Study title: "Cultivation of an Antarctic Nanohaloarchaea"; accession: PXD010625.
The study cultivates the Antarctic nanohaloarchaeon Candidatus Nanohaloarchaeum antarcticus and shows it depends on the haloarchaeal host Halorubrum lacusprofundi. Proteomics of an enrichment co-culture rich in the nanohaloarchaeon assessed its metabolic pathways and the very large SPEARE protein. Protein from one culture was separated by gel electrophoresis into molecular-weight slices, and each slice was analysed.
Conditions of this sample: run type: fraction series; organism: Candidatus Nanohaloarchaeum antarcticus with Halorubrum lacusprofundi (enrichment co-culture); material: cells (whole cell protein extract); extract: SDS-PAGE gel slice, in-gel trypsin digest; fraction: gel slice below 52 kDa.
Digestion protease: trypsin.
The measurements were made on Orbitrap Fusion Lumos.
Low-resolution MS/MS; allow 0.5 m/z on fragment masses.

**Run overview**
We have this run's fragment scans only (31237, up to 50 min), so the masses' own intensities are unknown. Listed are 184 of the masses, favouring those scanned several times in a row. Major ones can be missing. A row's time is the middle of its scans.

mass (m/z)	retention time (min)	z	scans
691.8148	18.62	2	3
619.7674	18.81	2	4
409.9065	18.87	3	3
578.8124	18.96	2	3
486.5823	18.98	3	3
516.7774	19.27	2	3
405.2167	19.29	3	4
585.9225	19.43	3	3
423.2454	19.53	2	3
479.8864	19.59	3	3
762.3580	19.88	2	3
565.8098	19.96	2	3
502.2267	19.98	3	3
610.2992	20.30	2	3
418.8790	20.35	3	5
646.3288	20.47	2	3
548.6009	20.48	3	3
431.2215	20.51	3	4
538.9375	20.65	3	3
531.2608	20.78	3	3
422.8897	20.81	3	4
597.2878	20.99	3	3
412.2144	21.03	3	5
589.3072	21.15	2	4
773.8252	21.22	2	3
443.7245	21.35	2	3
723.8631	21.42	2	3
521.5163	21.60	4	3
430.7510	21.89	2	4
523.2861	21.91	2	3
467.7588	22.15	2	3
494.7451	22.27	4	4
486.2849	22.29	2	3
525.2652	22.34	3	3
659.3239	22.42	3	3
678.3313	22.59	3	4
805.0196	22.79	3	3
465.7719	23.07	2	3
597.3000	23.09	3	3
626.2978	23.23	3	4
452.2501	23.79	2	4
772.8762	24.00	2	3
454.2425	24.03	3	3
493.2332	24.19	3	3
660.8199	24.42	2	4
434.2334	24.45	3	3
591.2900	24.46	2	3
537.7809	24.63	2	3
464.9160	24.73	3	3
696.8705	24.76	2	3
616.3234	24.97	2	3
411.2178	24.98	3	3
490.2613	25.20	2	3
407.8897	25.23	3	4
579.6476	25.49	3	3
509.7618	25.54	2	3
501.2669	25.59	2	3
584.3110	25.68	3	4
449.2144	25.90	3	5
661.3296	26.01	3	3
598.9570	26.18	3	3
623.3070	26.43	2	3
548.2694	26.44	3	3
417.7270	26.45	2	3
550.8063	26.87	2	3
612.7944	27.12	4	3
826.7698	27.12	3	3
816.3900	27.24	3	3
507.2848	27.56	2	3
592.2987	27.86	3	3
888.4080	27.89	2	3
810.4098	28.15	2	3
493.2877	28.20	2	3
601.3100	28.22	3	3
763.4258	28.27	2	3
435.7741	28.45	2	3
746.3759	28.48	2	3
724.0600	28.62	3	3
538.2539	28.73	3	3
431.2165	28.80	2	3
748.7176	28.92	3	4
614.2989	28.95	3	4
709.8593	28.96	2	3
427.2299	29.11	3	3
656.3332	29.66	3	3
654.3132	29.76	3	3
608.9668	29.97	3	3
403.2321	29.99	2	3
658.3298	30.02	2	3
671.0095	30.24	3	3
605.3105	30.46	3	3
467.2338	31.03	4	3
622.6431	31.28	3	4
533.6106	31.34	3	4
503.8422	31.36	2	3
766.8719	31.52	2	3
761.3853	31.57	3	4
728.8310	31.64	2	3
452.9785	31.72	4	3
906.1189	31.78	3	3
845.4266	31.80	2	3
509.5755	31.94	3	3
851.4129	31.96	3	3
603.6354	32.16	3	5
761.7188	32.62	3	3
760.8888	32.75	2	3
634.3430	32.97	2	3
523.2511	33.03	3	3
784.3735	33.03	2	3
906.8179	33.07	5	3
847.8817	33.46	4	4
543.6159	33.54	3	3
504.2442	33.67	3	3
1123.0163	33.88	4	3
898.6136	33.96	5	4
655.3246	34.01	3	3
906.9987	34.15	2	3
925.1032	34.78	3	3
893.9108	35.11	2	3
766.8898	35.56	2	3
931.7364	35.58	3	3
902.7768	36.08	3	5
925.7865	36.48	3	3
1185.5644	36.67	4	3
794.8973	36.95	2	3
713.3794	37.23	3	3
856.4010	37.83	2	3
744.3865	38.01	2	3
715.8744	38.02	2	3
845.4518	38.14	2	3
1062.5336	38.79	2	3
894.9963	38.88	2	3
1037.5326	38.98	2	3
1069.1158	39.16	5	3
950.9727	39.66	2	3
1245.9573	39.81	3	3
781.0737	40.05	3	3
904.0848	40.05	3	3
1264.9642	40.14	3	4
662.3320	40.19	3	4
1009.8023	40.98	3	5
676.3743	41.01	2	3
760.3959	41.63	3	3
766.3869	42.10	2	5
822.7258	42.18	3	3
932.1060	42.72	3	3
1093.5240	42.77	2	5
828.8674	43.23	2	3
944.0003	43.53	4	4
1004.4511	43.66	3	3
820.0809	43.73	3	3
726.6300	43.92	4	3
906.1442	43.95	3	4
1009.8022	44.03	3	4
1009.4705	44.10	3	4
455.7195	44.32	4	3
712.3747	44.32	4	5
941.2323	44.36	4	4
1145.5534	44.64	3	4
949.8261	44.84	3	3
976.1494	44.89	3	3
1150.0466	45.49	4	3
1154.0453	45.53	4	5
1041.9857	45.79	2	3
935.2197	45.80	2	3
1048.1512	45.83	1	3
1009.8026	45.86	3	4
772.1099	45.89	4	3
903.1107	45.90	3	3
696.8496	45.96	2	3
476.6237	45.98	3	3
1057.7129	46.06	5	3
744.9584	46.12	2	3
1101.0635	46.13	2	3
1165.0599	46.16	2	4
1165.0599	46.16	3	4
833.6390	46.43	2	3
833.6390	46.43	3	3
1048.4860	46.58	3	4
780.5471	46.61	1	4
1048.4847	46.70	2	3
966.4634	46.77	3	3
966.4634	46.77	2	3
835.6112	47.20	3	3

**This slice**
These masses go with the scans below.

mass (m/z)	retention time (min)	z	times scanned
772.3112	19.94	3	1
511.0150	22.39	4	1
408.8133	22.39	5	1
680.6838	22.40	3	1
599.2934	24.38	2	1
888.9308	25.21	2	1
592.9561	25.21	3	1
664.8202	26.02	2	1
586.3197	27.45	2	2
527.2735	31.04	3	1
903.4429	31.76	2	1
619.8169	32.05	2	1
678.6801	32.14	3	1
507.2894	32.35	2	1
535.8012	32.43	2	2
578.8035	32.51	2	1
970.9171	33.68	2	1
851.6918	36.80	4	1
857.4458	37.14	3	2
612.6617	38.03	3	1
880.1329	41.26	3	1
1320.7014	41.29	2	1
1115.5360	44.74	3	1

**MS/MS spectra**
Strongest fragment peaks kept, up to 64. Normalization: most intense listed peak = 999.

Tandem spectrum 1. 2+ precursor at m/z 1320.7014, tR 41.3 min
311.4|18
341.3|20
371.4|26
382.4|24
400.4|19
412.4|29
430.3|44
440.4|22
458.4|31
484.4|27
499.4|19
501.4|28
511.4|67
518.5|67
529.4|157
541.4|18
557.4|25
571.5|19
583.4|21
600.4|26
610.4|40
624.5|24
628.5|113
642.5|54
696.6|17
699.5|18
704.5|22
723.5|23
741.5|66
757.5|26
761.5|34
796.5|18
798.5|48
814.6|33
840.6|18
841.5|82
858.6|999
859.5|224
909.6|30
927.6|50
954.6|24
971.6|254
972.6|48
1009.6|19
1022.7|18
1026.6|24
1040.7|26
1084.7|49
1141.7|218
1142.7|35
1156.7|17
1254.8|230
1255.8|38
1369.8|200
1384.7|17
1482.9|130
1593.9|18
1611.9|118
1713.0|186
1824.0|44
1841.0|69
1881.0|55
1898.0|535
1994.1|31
Peak identities: 518.5 is y5, 704.5 is y6, 761.5 is y7, 858.6 is y8, 971.6 is y9, 1084.7 is y10, 1141.7 is y11, 1254.8 is y12, 1369.8 is y13, 1482.9 is y14, 1611.9 is y15, 1713.0 is y16, 1841.0 is y17, 1898.0 is y18, 371.4 is b4, 458.4 is b5, 529.4 is b6, 628.5 is b7, 741.5 is b8, 798.5 is b9, 1156.7 is b12, 1384.7 is b14, 840.6 is y8-H2O, 841.5 is y8-NH3, 954.6 is y9-NH3, 1593.9 is y15-H2O, 1824.0 is y17-NH3, 1881.0 is y18-NH3, 1994.1 is y19-NH3, 440.4 is b5-H2O, 511.4 is b6-H2O, 610.4 is b7-H2O, 723.5 is b8-H2O, 909.6 is b10-NH3, 1009.6 is b11-H2O, 430.3 is a5, 600.4 is a7, 859.5 is y8 13C, 972.6 is y9 13C, 1142.7 is y11 13C, 1255.8 is y12 13C
Ranking:
- VAAESAVIGQTEIDLGIIPGWGGTQR picked at isotope +2	99%

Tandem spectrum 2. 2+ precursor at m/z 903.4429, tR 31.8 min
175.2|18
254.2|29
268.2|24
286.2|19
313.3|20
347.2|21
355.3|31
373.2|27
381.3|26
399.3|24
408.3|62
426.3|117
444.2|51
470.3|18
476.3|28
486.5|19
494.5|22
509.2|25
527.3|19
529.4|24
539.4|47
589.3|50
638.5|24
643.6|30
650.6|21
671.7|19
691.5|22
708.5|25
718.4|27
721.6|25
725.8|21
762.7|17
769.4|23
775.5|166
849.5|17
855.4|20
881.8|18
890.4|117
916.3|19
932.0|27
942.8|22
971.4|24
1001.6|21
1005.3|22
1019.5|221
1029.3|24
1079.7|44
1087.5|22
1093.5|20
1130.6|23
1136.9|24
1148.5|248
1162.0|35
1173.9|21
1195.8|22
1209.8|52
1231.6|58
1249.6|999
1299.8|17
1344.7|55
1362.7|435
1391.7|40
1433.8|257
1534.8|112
Peak identities: 175.2 is y1, 347.2 is y3, 476.3 is y4, 589.3 is y5, 718.4 is y6, 775.5 is y7, 890.4 is y8, 1019.5 is y9, 1148.5 is y10, 1249.6 is y11, 1362.7 is y12, 1433.8 is y13, 1534.8 is y14, 373.2 is b4, 444.2 is b5, 1001.6 is y9-H2O, 1130.6 is y10-H2O, 1231.6 is y11-H2O, 1344.7 is y12-H2O, 254.2 is b3-H2O, 355.3 is b4-H2O, 426.3 is b5-H2O, 539.4 is b6-H2O, 769.4 is b8-H2O, 529.4 is a6
Ranking:
- GTLTAITEEDGELEATR	99%

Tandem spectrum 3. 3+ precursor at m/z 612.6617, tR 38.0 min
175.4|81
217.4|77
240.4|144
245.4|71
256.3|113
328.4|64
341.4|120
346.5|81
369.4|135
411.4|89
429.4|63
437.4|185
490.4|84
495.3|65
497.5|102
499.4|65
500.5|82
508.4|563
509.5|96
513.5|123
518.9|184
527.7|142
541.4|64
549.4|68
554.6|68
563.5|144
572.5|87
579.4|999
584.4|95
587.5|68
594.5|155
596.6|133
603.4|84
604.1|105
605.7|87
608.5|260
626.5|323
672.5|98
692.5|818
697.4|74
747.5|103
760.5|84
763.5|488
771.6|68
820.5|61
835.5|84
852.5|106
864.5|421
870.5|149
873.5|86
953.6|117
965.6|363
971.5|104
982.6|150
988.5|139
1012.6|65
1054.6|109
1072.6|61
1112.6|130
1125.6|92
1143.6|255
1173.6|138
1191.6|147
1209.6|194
Peak identities: 175.4 is y1, 437.4 is y3, 508.4 is y4, 579.4 is y5, 692.5 is y6, 763.5 is y7, 864.5 is y8, 965.6 is y9, 1112.6 is y10, 1209.6 is y11, 605.7 is y11^2, 697.4 is y13^2, 513.5 is b5, 626.5 is b6, 870.5 is b8, 971.5 is b9, 1072.6 is b10, 1143.6 is b11, 572.5 is b11^2, 490.4 is y4-H2O, 495.3 is b5-H2O, 608.5 is b6-H2O, 852.5 is b8-H2O, 953.6 is b9-H2O, 1054.6 is b10-H2O, 1125.6 is b11-H2O, 563.5 is b11-H2O^2 or y16-H2O^3, 509.5 is y4 13C
Ranking:
- EKPSAIPFTTALAAFDR picked at isotope +1	99%

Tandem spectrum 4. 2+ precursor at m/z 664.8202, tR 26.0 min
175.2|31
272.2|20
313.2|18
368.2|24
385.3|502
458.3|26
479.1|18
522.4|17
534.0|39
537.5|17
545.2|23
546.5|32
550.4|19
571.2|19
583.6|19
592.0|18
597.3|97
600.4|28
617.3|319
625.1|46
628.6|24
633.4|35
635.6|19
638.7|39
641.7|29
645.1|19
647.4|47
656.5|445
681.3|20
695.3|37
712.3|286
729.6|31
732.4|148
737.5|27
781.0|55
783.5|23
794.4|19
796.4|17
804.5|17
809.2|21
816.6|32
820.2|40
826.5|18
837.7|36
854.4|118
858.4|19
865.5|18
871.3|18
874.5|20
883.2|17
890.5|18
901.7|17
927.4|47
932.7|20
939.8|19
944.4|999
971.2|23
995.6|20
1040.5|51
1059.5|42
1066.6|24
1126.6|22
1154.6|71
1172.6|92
Peak identities: 175.2 is y1, 617.3 is y5, 732.4 is y6, 944.4 is y8, 1059.5 is y9, 1172.6 is y10, 385.3 is b3, 597.3 is b5, 712.3 is b6, 783.5 is b7, 854.4 is b8, 1040.5 is b9, 272.2 is y2-NH3, 458.3 is y3-NH3, 927.4 is y8-NH3, 368.2 is b3-NH3, 695.3 is b6-NH3, 1126.6 is a10
Ranking:
- RIDPDDAAWNR	99%

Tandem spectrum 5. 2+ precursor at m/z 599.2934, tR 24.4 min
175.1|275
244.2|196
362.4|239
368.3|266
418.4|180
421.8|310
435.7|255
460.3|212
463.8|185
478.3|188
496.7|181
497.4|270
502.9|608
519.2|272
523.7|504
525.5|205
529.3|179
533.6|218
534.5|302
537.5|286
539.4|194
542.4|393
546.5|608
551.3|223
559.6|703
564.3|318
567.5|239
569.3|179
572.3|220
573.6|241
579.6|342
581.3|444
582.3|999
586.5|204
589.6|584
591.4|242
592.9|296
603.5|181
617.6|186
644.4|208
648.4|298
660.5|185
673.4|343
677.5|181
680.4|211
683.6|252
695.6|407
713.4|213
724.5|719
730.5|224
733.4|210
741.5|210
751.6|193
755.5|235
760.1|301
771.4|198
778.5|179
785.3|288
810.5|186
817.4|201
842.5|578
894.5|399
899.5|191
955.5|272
Peak identities: -
Ranking: none found

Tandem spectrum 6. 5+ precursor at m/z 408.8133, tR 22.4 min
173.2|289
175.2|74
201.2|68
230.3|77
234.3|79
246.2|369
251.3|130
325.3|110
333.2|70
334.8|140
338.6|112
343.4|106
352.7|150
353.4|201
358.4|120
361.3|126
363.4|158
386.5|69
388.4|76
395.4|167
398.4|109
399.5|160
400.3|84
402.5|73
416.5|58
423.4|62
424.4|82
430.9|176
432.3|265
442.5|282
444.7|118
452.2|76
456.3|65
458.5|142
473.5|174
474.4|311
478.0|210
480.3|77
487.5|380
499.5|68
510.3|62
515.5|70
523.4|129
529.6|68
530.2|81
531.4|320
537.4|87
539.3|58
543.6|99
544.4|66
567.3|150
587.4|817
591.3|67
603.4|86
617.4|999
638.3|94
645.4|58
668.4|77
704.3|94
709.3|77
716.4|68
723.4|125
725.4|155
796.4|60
Peak identities: 175.2 is y1, 246.2 is y2, 361.3 is y3, 432.3 is y4, 531.4 is y5, 668.4 is y6, 334.8 is y6^2, 725.4 is y7, 796.4 is y8, 442.5 is y9^2, 478.0 is y10^2, 251.3 is b2, 474.4 is b4-H2O
Ranking:
- LHKIDDHVGAASAGHVADAR	99%

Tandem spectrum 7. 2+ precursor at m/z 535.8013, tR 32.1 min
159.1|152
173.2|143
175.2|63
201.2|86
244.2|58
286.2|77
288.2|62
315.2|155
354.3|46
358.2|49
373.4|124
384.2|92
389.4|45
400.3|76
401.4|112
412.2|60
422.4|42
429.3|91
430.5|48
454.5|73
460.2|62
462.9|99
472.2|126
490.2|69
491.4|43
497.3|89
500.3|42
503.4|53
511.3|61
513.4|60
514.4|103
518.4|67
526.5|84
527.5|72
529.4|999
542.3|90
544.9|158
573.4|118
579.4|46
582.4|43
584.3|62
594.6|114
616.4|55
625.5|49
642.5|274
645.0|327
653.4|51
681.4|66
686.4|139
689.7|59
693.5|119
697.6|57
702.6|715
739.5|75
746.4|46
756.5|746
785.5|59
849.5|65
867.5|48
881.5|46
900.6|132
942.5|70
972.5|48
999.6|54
Peak identities: 175.2 is y1, 288.2 is y2, 401.4 is y3, 529.4 is y5, 642.5 is y6, 756.5 is y7, 942.5 is y8, 999.6 is y9, 500.3 is y9^2, 315.2 is b3, 429.3 is b4, 542.3 is b5, 625.5 is y6-NH3, 739.5 is y7-NH3, 462.9 is y8-H2O^2, 412.2 is b4-NH3, 582.4 is b6-NH3, 653.4 is b7-NH3, 472.2 is y4 or y8^2
Ranking:
- AGE(cam)NIGALLR	60%
- (cam)-AGENIGALLR	25%

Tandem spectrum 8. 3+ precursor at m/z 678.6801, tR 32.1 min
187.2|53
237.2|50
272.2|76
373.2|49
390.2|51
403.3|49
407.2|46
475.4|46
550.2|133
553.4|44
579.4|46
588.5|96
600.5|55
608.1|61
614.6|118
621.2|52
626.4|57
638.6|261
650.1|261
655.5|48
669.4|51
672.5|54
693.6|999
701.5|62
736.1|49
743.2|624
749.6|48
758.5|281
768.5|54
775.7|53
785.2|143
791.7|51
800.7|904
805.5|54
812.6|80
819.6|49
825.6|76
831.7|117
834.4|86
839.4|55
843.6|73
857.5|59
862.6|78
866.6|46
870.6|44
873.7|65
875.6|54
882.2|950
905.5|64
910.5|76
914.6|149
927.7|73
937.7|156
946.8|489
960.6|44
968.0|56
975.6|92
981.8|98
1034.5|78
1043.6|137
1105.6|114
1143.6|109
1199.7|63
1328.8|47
Peak identities: 672.5 is y5, 614.6 is y11^2, 650.1 is y12^2, 693.6 is y13^2, 743.2 is y14^2, 800.7 is y15^2, 882.2 is y16^2, 588.5 is y16^3, 946.8 is y17^2, 981.8 is y18^2, 272.2 is b3, 910.5 is y8-H2O, 937.7 is y17-H2O^2, 550.2 is b5 or y10^2
Ranking:
- AAEYDVSAEAVNAALVERR	99%

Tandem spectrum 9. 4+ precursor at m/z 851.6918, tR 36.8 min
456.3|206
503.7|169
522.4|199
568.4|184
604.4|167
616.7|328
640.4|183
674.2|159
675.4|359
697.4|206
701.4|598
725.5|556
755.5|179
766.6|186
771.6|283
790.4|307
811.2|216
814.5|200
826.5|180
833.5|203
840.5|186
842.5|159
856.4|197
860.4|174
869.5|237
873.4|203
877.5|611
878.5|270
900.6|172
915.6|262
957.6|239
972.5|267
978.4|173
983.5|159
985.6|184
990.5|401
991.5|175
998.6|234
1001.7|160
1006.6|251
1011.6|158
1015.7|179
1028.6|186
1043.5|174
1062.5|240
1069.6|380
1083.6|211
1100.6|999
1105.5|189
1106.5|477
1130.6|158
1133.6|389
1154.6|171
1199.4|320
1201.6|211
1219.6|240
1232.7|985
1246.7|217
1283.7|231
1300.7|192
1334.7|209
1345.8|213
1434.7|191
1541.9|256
Peak identities: 456.3 is y4, 640.4 is y6, 755.5 is y7, 869.5 is y8, 1006.6 is y9, 1232.7 is y11, 1345.8 is y12, 1541.9 is y14, 771.6 is y14^2, 900.6 is y16^2, 725.5 is b7, 985.6 is b9, 1100.6 is b10, 1199.4 is b21^2, 697.4 is a7, 568.4 is a6 or y10^2, 1083.6 is b10-NH3 or y29^3
Ranking:
- RLAAALEPYDPM(ox)FIEEPVLPEHNDALPAIR	99%

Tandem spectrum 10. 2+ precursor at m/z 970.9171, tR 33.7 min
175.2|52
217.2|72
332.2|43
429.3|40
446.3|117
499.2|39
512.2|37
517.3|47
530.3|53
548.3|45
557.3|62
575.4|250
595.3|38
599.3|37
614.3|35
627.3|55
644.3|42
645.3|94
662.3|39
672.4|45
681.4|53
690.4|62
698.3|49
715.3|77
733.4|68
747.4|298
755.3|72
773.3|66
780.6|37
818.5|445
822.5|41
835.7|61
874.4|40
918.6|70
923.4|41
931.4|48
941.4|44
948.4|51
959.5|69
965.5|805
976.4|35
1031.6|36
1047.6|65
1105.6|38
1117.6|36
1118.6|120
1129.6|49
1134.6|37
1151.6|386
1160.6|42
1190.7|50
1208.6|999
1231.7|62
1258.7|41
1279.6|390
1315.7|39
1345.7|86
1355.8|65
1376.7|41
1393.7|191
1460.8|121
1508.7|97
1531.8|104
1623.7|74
Peak identities: 175.2 is y1, 446.3 is y4, 575.4 is y5, 690.4 is y6, 747.4 is y7, 818.5 is y8, 965.5 is y9, 1151.6 is y10, 1208.6 is y11, 1279.6 is y12, 1393.7 is y13, 1508.7 is y14, 1623.7 is y15, 217.2 is b2, 548.3 is b5, 662.3 is b6, 733.4 is b7, 976.4 is b9, 429.3 is y4-NH3, 557.3 is y5-H2O, 672.4 is y6-H2O, 1134.6 is y10-NH3, 1190.7 is y11-H2O, 1376.7 is y13-NH3, 530.3 is b5-H2O, 644.3 is b6-H2O, 645.3 is b6-NH3, 715.3 is b7-H2O, 773.3 is b8-NH3, 959.5 is b9-NH3, 1105.6 is b10-H2O
Ranking:
- TDTDDNAGWFAGDESALR	99%

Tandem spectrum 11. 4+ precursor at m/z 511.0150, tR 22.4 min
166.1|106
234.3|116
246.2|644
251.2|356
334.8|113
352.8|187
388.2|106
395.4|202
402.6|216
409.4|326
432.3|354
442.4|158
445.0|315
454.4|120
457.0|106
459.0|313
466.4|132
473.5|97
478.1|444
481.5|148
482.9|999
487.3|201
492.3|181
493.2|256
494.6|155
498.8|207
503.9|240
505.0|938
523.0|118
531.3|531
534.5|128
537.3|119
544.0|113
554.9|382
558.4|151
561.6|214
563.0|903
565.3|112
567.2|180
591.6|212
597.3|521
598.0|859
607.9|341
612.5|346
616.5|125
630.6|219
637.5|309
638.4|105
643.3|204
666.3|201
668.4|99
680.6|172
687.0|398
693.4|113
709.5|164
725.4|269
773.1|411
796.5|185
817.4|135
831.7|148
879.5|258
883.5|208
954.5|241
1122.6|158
Peak identities: 246.2 is y2, 432.3 is y4, 531.3 is y5, 668.4 is y6, 334.8 is y6^2, 725.4 is y7, 796.5 is y8, 883.5 is y9, 442.4 is y9^2, 954.5 is y10, 478.1 is y10^2, 554.9 is y17^3, 597.3 is y18^3, 643.3 is y19^3, 251.2 is b2, 492.3 is b4, 544.0 is b10^2, 687.0 is b14^2, 537.3 is b16^3, 831.7 is y17^2 or b17-H2O^2
Ranking:
- LHKIDDHVGAASAGHVADAR picked at isotope +1	99%

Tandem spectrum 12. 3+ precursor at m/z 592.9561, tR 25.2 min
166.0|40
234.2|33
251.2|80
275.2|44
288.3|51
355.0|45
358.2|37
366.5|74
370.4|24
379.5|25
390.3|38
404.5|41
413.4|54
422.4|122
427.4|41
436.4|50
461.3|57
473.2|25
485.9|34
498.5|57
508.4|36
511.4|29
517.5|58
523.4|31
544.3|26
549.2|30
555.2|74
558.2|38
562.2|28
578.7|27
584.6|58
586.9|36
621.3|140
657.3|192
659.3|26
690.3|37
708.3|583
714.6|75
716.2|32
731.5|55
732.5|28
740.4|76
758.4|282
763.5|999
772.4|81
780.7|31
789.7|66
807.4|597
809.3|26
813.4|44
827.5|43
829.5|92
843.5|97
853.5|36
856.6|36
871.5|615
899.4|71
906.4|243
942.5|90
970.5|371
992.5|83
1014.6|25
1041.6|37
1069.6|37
Peak identities: 275.2 is y3, 390.3 is y4, 461.3 is y5, 621.3 is y6, 708.3 is y7, 807.4 is y8, 906.4 is y9, 657.3 is b6, 758.4 is b7, 871.5 is b8, 436.4 is b8^2, 970.5 is b9, 485.9 is b9^2, 1069.6 is b10, 690.3 is y7-H2O, 740.4 is b7-H2O, 853.5 is b8-H2O, 843.5 is a8, 942.5 is a9
Ranking:
- VNRDGDTLVVSC(cam)ADGAK	99%

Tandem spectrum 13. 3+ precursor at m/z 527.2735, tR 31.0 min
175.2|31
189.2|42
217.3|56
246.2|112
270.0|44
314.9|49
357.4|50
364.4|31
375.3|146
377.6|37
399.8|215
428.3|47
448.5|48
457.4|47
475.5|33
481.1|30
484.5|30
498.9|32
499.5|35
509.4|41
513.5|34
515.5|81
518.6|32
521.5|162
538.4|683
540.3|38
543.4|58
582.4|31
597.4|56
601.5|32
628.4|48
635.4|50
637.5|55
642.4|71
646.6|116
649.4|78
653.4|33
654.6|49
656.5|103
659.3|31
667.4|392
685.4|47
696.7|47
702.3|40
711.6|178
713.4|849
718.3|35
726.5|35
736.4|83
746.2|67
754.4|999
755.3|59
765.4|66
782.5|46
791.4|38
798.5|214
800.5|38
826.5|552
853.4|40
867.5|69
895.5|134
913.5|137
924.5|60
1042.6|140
Peak identities: 175.2 is y1, 246.2 is y2, 375.3 is y3, 538.4 is y4, 667.4 is y5, 754.4 is y6, 867.5 is y7, 924.5 is y8, 711.6 is y12^2, 428.3 is b4, 543.4 is b5, 656.5 is b6, 713.4 is b7, 826.5 is b8, 913.5 is b9, 457.4 is b9^2, 1042.6 is b10, 649.4 is y5-H2O, 736.4 is y6-H2O, 895.5 is b9-H2O, 798.5 is a8, 521.5 is precursor-H2O^3, 755.3 is y6 13C
Ranking:
- ASLRDLGLSEYEAR	99%

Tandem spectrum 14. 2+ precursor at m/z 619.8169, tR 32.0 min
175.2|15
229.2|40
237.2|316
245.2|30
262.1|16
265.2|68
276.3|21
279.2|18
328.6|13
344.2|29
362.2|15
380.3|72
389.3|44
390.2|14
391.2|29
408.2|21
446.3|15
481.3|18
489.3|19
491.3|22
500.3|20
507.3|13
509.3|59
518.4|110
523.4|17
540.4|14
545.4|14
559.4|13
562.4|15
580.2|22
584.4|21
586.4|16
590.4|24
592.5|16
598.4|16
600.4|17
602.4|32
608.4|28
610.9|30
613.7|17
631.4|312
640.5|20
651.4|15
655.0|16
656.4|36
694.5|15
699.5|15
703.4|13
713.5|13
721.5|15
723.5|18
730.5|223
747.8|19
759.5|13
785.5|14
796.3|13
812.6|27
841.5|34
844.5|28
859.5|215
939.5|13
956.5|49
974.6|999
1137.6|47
Peak identities: 276.3 is y2, 389.3 is y3, 518.4 is y4, 631.4 is y5, 730.5 is y6, 859.5 is y7, 974.6 is y8, 1137.6 is y9, 265.2 is b2, 380.3 is b3, 509.3 is b4, 608.4 is b5, 500.3 is y4-H2O, 841.5 is y7-H2O, 956.5 is y8-H2O, 491.3 is b4-H2O, 590.4 is b5-H2O, 237.2 is a2, 580.2 is a5, 610.9 is precursor-H2O^2, 390.2 is y3 13C
Ranking:
- TYDEVLEITR	99%

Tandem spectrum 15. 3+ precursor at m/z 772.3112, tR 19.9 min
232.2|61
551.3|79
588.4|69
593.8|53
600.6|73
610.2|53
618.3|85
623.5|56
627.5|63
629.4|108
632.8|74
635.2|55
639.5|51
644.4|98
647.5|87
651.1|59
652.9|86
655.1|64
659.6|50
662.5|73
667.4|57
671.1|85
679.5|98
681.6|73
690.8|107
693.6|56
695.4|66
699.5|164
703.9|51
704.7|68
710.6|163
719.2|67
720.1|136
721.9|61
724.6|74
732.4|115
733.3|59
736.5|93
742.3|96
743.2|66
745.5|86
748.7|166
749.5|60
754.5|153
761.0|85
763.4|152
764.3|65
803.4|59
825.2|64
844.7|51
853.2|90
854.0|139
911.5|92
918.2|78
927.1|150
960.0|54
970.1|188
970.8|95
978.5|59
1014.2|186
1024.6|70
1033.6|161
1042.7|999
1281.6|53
Peak identities: -
Ranking: no reliable match

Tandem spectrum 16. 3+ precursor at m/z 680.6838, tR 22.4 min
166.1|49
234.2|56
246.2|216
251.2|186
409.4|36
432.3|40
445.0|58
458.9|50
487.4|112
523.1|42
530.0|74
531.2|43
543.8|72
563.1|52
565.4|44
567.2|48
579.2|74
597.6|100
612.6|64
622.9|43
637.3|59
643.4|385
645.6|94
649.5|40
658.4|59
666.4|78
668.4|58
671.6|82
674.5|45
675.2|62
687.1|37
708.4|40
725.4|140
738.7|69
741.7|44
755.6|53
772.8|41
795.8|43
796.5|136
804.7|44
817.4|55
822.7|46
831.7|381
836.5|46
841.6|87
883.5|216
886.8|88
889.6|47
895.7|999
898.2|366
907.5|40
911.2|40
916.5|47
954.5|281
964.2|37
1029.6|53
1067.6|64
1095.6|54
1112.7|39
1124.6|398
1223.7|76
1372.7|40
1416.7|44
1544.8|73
The same neutral mass as scan 6, at another charge and at about the same time. Shared peaks include that scan's b2, y2, y4, y6, y7 and y8.
Peak identities: 246.2 is y2, 432.3 is y4, 668.4 is y6, 725.4 is y7, 796.5 is y8, 883.5 is y9, 954.5 is y10, 831.7 is y17^2, 895.7 is y18^2, 597.6 is y18^3, 964.2 is y19^2, 643.4 is y19^3, 251.2 is b2, 543.8 is b10^2, 658.4 is b13^2, 1372.7 is b14, 687.1 is b14^2, 755.6 is b15^2, 898.2 is b18^2, 1416.7 is y15-NH3, 886.8 is y18-H2O^2
Ranking:
- LHKIDDHVGAASAGHVADAR	98%

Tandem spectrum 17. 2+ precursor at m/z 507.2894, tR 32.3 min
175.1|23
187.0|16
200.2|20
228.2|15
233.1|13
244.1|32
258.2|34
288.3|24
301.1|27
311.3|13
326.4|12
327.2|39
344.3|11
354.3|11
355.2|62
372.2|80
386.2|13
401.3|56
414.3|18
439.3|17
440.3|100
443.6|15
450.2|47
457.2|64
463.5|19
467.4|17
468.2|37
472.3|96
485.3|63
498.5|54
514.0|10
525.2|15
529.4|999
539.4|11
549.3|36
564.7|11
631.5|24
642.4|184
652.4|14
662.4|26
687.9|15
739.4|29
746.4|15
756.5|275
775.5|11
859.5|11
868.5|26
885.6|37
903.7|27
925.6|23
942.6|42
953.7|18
Peak identities: 175.1 is y1, 288.3 is y2, 401.3 is y3, 472.3 is y4, 529.4 is y5, 642.4 is y6, 756.5 is y7, 885.6 is y8, 942.6 is y9, 258.2 is b3, 372.2 is b4, 485.3 is b5, 739.4 is y7-NH3, 868.5 is y8-NH3, 925.6 is y9-NH3, 355.2 is b4-NH3, 468.2 is b5-NH3, 457.2 is a5, 498.5 is precursor-H2O^2
Ranking:
- AGENIGALLR	99%

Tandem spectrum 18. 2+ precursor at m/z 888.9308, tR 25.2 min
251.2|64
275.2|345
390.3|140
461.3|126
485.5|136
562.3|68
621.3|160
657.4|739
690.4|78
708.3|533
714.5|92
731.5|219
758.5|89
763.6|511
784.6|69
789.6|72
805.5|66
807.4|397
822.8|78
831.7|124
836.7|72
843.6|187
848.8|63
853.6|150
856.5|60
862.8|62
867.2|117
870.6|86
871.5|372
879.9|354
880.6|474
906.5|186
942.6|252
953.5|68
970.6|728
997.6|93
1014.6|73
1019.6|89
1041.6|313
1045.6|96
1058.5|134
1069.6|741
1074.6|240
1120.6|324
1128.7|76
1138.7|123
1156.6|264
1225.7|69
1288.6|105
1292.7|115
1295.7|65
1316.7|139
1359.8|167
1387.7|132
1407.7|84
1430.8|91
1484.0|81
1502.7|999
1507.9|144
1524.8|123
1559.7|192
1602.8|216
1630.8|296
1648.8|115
The same neutral mass as scan 12, at another charge and at about the same time. Recurring here: scan 12's b10, y3, y4, y5, y6, y7, y8 and y9.
Peak identities: 275.2 is y3, 390.3 is y4, 461.3 is y5, 621.3 is y6, 708.3 is y7, 807.4 is y8, 906.5 is y9, 1019.6 is y10, 1120.6 is y11, 1292.7 is y13, 1407.7 is y14, 657.4 is b6, 758.5 is b7, 871.5 is b8, 970.6 is b9, 1069.6 is b10, 1156.6 is b11, 1316.7 is b12, 1387.7 is b13, 1502.7 is b14, 1559.7 is b15, 1630.8 is b16, 690.4 is y7-H2O, 789.6 is y8-H2O, 953.5 is b9-NH3, 1138.7 is b11-H2O, 1128.7 is a11, 1288.6 is a12, 1602.8 is a16, 879.9 is precursor-H2O^2
Ranking:
- VNRDGDTLVVSC(cam)ADGAK	99%

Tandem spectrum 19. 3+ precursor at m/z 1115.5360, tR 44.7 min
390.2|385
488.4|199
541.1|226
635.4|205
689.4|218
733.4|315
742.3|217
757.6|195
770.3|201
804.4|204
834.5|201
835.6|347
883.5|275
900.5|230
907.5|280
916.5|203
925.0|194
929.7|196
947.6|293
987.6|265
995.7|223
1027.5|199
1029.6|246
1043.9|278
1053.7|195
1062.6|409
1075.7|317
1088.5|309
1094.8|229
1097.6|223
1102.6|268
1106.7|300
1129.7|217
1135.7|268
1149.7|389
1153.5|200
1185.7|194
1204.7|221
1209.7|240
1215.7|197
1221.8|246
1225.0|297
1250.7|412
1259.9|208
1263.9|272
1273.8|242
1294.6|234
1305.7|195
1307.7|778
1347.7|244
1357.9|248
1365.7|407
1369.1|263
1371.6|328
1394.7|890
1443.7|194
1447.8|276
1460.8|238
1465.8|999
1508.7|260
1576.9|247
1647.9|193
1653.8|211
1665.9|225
Peak identities: 390.2 is y4, 733.4 is y7, 834.5 is y8, 947.6 is y9, 1062.6 is y10, 1149.7 is y11, 1250.7 is y12, 1307.7 is y13, 1394.7 is y14, 1465.8 is y15, 1665.9 is y17, 1294.6 is b14, 1365.7 is b15, 1447.8 is y15-H2O, 1647.9 is y17-H2O, 1347.7 is b15-H2O
Ranking:
- IDQTSSSGGAGVYAAWQSIASGTSDLTMLVGGEK	90%

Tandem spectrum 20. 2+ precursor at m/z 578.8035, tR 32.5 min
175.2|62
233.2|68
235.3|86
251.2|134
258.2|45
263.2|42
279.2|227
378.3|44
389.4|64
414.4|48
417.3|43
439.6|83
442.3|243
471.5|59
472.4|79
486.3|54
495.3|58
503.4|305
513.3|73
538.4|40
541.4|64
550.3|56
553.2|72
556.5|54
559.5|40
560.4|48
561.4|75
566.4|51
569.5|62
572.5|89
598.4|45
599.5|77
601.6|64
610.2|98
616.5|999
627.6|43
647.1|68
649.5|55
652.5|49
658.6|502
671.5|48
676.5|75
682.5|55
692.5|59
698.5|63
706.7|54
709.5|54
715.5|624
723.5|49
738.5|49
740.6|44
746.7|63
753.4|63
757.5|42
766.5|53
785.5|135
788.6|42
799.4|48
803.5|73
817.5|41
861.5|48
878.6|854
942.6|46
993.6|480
Peak identities: 175.2 is y1, 389.4 is y3, 503.4 is y4, 616.5 is y5, 715.5 is y6, 878.6 is y7, 993.6 is y8, 279.2 is b2, 442.3 is b3, 541.4 is b4, 486.3 is y4-NH3, 598.4 is y5-H2O, 599.5 is y5-NH3, 698.5 is y6-NH3, 251.2 is a2, 513.3 is a4
Ranking:
- YDYVLNTLR	99%

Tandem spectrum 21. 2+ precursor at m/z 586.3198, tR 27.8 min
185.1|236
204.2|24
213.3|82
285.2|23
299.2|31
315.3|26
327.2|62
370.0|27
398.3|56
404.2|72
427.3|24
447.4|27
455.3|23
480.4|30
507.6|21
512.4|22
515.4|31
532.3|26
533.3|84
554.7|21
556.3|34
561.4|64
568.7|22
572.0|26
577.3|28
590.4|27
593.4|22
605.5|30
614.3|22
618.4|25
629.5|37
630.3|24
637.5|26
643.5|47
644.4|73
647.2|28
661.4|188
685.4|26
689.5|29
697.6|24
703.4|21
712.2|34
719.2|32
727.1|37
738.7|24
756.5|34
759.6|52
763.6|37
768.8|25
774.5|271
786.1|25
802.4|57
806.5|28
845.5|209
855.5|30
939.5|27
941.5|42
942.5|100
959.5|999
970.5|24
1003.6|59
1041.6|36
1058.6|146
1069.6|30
Peak identities: 204.2 is y2, 404.2 is y4, 533.3 is y5, 661.4 is y6, 774.5 is y7, 845.5 is y8, 959.5 is y9, 1058.6 is y10, 213.3 is b2, 327.2 is b3, 398.3 is b4, 315.3 is y3-H2O, 515.4 is y5-H2O, 644.4 is y6-NH3, 756.5 is y7-H2O, 941.5 is y9-H2O, 942.5 is y9-NH3, 1041.6 is y10-NH3, 185.1 is a2, 299.2 is a3
Ranking:
- IVNALQEAEGK	99%

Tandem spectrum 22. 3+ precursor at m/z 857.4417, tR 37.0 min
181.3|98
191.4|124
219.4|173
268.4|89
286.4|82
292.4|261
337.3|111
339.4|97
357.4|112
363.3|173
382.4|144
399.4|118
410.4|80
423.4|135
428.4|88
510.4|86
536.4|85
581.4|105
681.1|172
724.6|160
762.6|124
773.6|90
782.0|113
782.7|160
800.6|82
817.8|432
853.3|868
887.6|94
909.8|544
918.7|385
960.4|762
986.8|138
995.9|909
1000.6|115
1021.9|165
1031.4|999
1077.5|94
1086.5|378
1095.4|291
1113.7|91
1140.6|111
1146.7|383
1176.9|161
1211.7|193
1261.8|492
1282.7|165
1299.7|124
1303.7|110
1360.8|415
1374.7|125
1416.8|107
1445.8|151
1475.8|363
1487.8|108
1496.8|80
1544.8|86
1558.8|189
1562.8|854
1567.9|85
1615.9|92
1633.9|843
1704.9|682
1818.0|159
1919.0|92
Peak identities: 423.4 is y3, 762.6 is y6, 918.7 is y7, 1146.7 is y9, 1261.8 is y10, 1360.8 is y11, 681.1 is y11^2, 1475.8 is y12, 1562.8 is y13, 782.0 is y13^2, 1633.9 is y14, 817.8 is y14^2, 1704.9 is y15, 853.3 is y15^2, 1818.0 is y16, 909.8 is y16^2, 1919.0 is y17, 960.4 is y17^2, 995.9 is y18^2, 1031.4 is y19^2, 1095.4 is y20^2, 1176.9 is y21^2, 510.4 is b4, 581.4 is b5, 1544.8 is y13-H2O, 1615.9 is y14-H2O, 986.8 is y18-H2O^2
Ranking:
- FAYQAATLAASDVDIDRPLEYIK	99%

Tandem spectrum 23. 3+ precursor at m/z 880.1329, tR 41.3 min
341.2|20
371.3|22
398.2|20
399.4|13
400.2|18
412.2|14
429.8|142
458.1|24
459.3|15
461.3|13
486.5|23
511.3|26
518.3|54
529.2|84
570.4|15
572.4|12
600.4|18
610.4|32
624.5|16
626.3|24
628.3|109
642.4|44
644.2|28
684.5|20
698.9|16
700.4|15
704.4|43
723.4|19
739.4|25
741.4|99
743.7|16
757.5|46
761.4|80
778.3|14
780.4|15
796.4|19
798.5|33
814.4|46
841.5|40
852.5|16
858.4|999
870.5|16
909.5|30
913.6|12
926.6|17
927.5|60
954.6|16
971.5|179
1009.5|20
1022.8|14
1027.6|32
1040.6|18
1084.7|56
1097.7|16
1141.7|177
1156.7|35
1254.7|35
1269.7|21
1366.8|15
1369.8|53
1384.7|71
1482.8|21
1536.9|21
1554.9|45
Peak identities: 518.3 is y5, 704.4 is y6, 761.4 is y7, 858.4 is y8, 429.8 is y8^2, 971.5 is y9, 486.5 is y9^2, 1084.7 is y10, 1141.7 is y11, 1254.7 is y12, 1369.8 is y13, 1482.8 is y14, 371.3 is b4, 458.1 is b5, 529.2 is b6, 628.3 is b7, 741.4 is b8, 798.5 is b9, 926.6 is b10, 1027.6 is b11, 1156.7 is b12, 1269.7 is b13, 1384.7 is b14, 1554.9 is b16, 841.5 is y8-NH3, 511.3 is b6-H2O, 610.4 is b7-H2O, 909.5 is b10-NH3, 1009.5 is b11-H2O, 626.3 is b13-H2O^2, 1536.9 is b16-H2O
Ranking:
- VAAESAVIGQTEIDLGIIPGWGGTQR	99%

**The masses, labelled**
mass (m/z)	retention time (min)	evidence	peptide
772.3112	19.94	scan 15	no label
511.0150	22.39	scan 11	LHKIDDHVGAASAGHVADAR picked at isotope +1
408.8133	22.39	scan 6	LHKIDDHVGAASAGHVADAR
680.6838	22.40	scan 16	LHKIDDHVGAASAGHVADAR
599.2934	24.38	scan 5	no label
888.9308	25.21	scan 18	VNRDGDTLVVSC(cam)ADGAK
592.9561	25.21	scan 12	VNRDGDTLVVSC(cam)ADGAK
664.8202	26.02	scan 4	RIDPDDAAWNR
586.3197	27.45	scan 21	IVNALQEAEGK
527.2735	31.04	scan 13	ASLRDLGLSEYEAR
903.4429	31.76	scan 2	GTLTAITEEDGELEATR
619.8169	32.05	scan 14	TYDEVLEITR
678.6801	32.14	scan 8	AAEYDVSAEAVNAALVERR
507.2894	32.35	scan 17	AGENIGALLR
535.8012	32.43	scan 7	AGE(cam)NIGALLR (site uncertain)
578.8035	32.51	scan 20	YDYVLNTLR
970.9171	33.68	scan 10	TDTDDNAGWFAGDESALR
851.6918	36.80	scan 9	RLAAALEPYDPM(ox)FIEEPVLPEHNDALPAIR
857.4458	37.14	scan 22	FAYQAATLAASDVDIDRPLEYIK
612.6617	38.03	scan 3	EKPSAIPFTTALAAFDR picked at isotope +1
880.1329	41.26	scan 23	VAAESAVIGQTEIDLGIIPGWGGTQR
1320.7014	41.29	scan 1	VAAESAVIGQTEIDLGIIPGWGGTQR picked at isotope +2
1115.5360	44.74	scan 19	IDQTSSSGGAGVYAAWQSIASGTSDLTMLVGGEK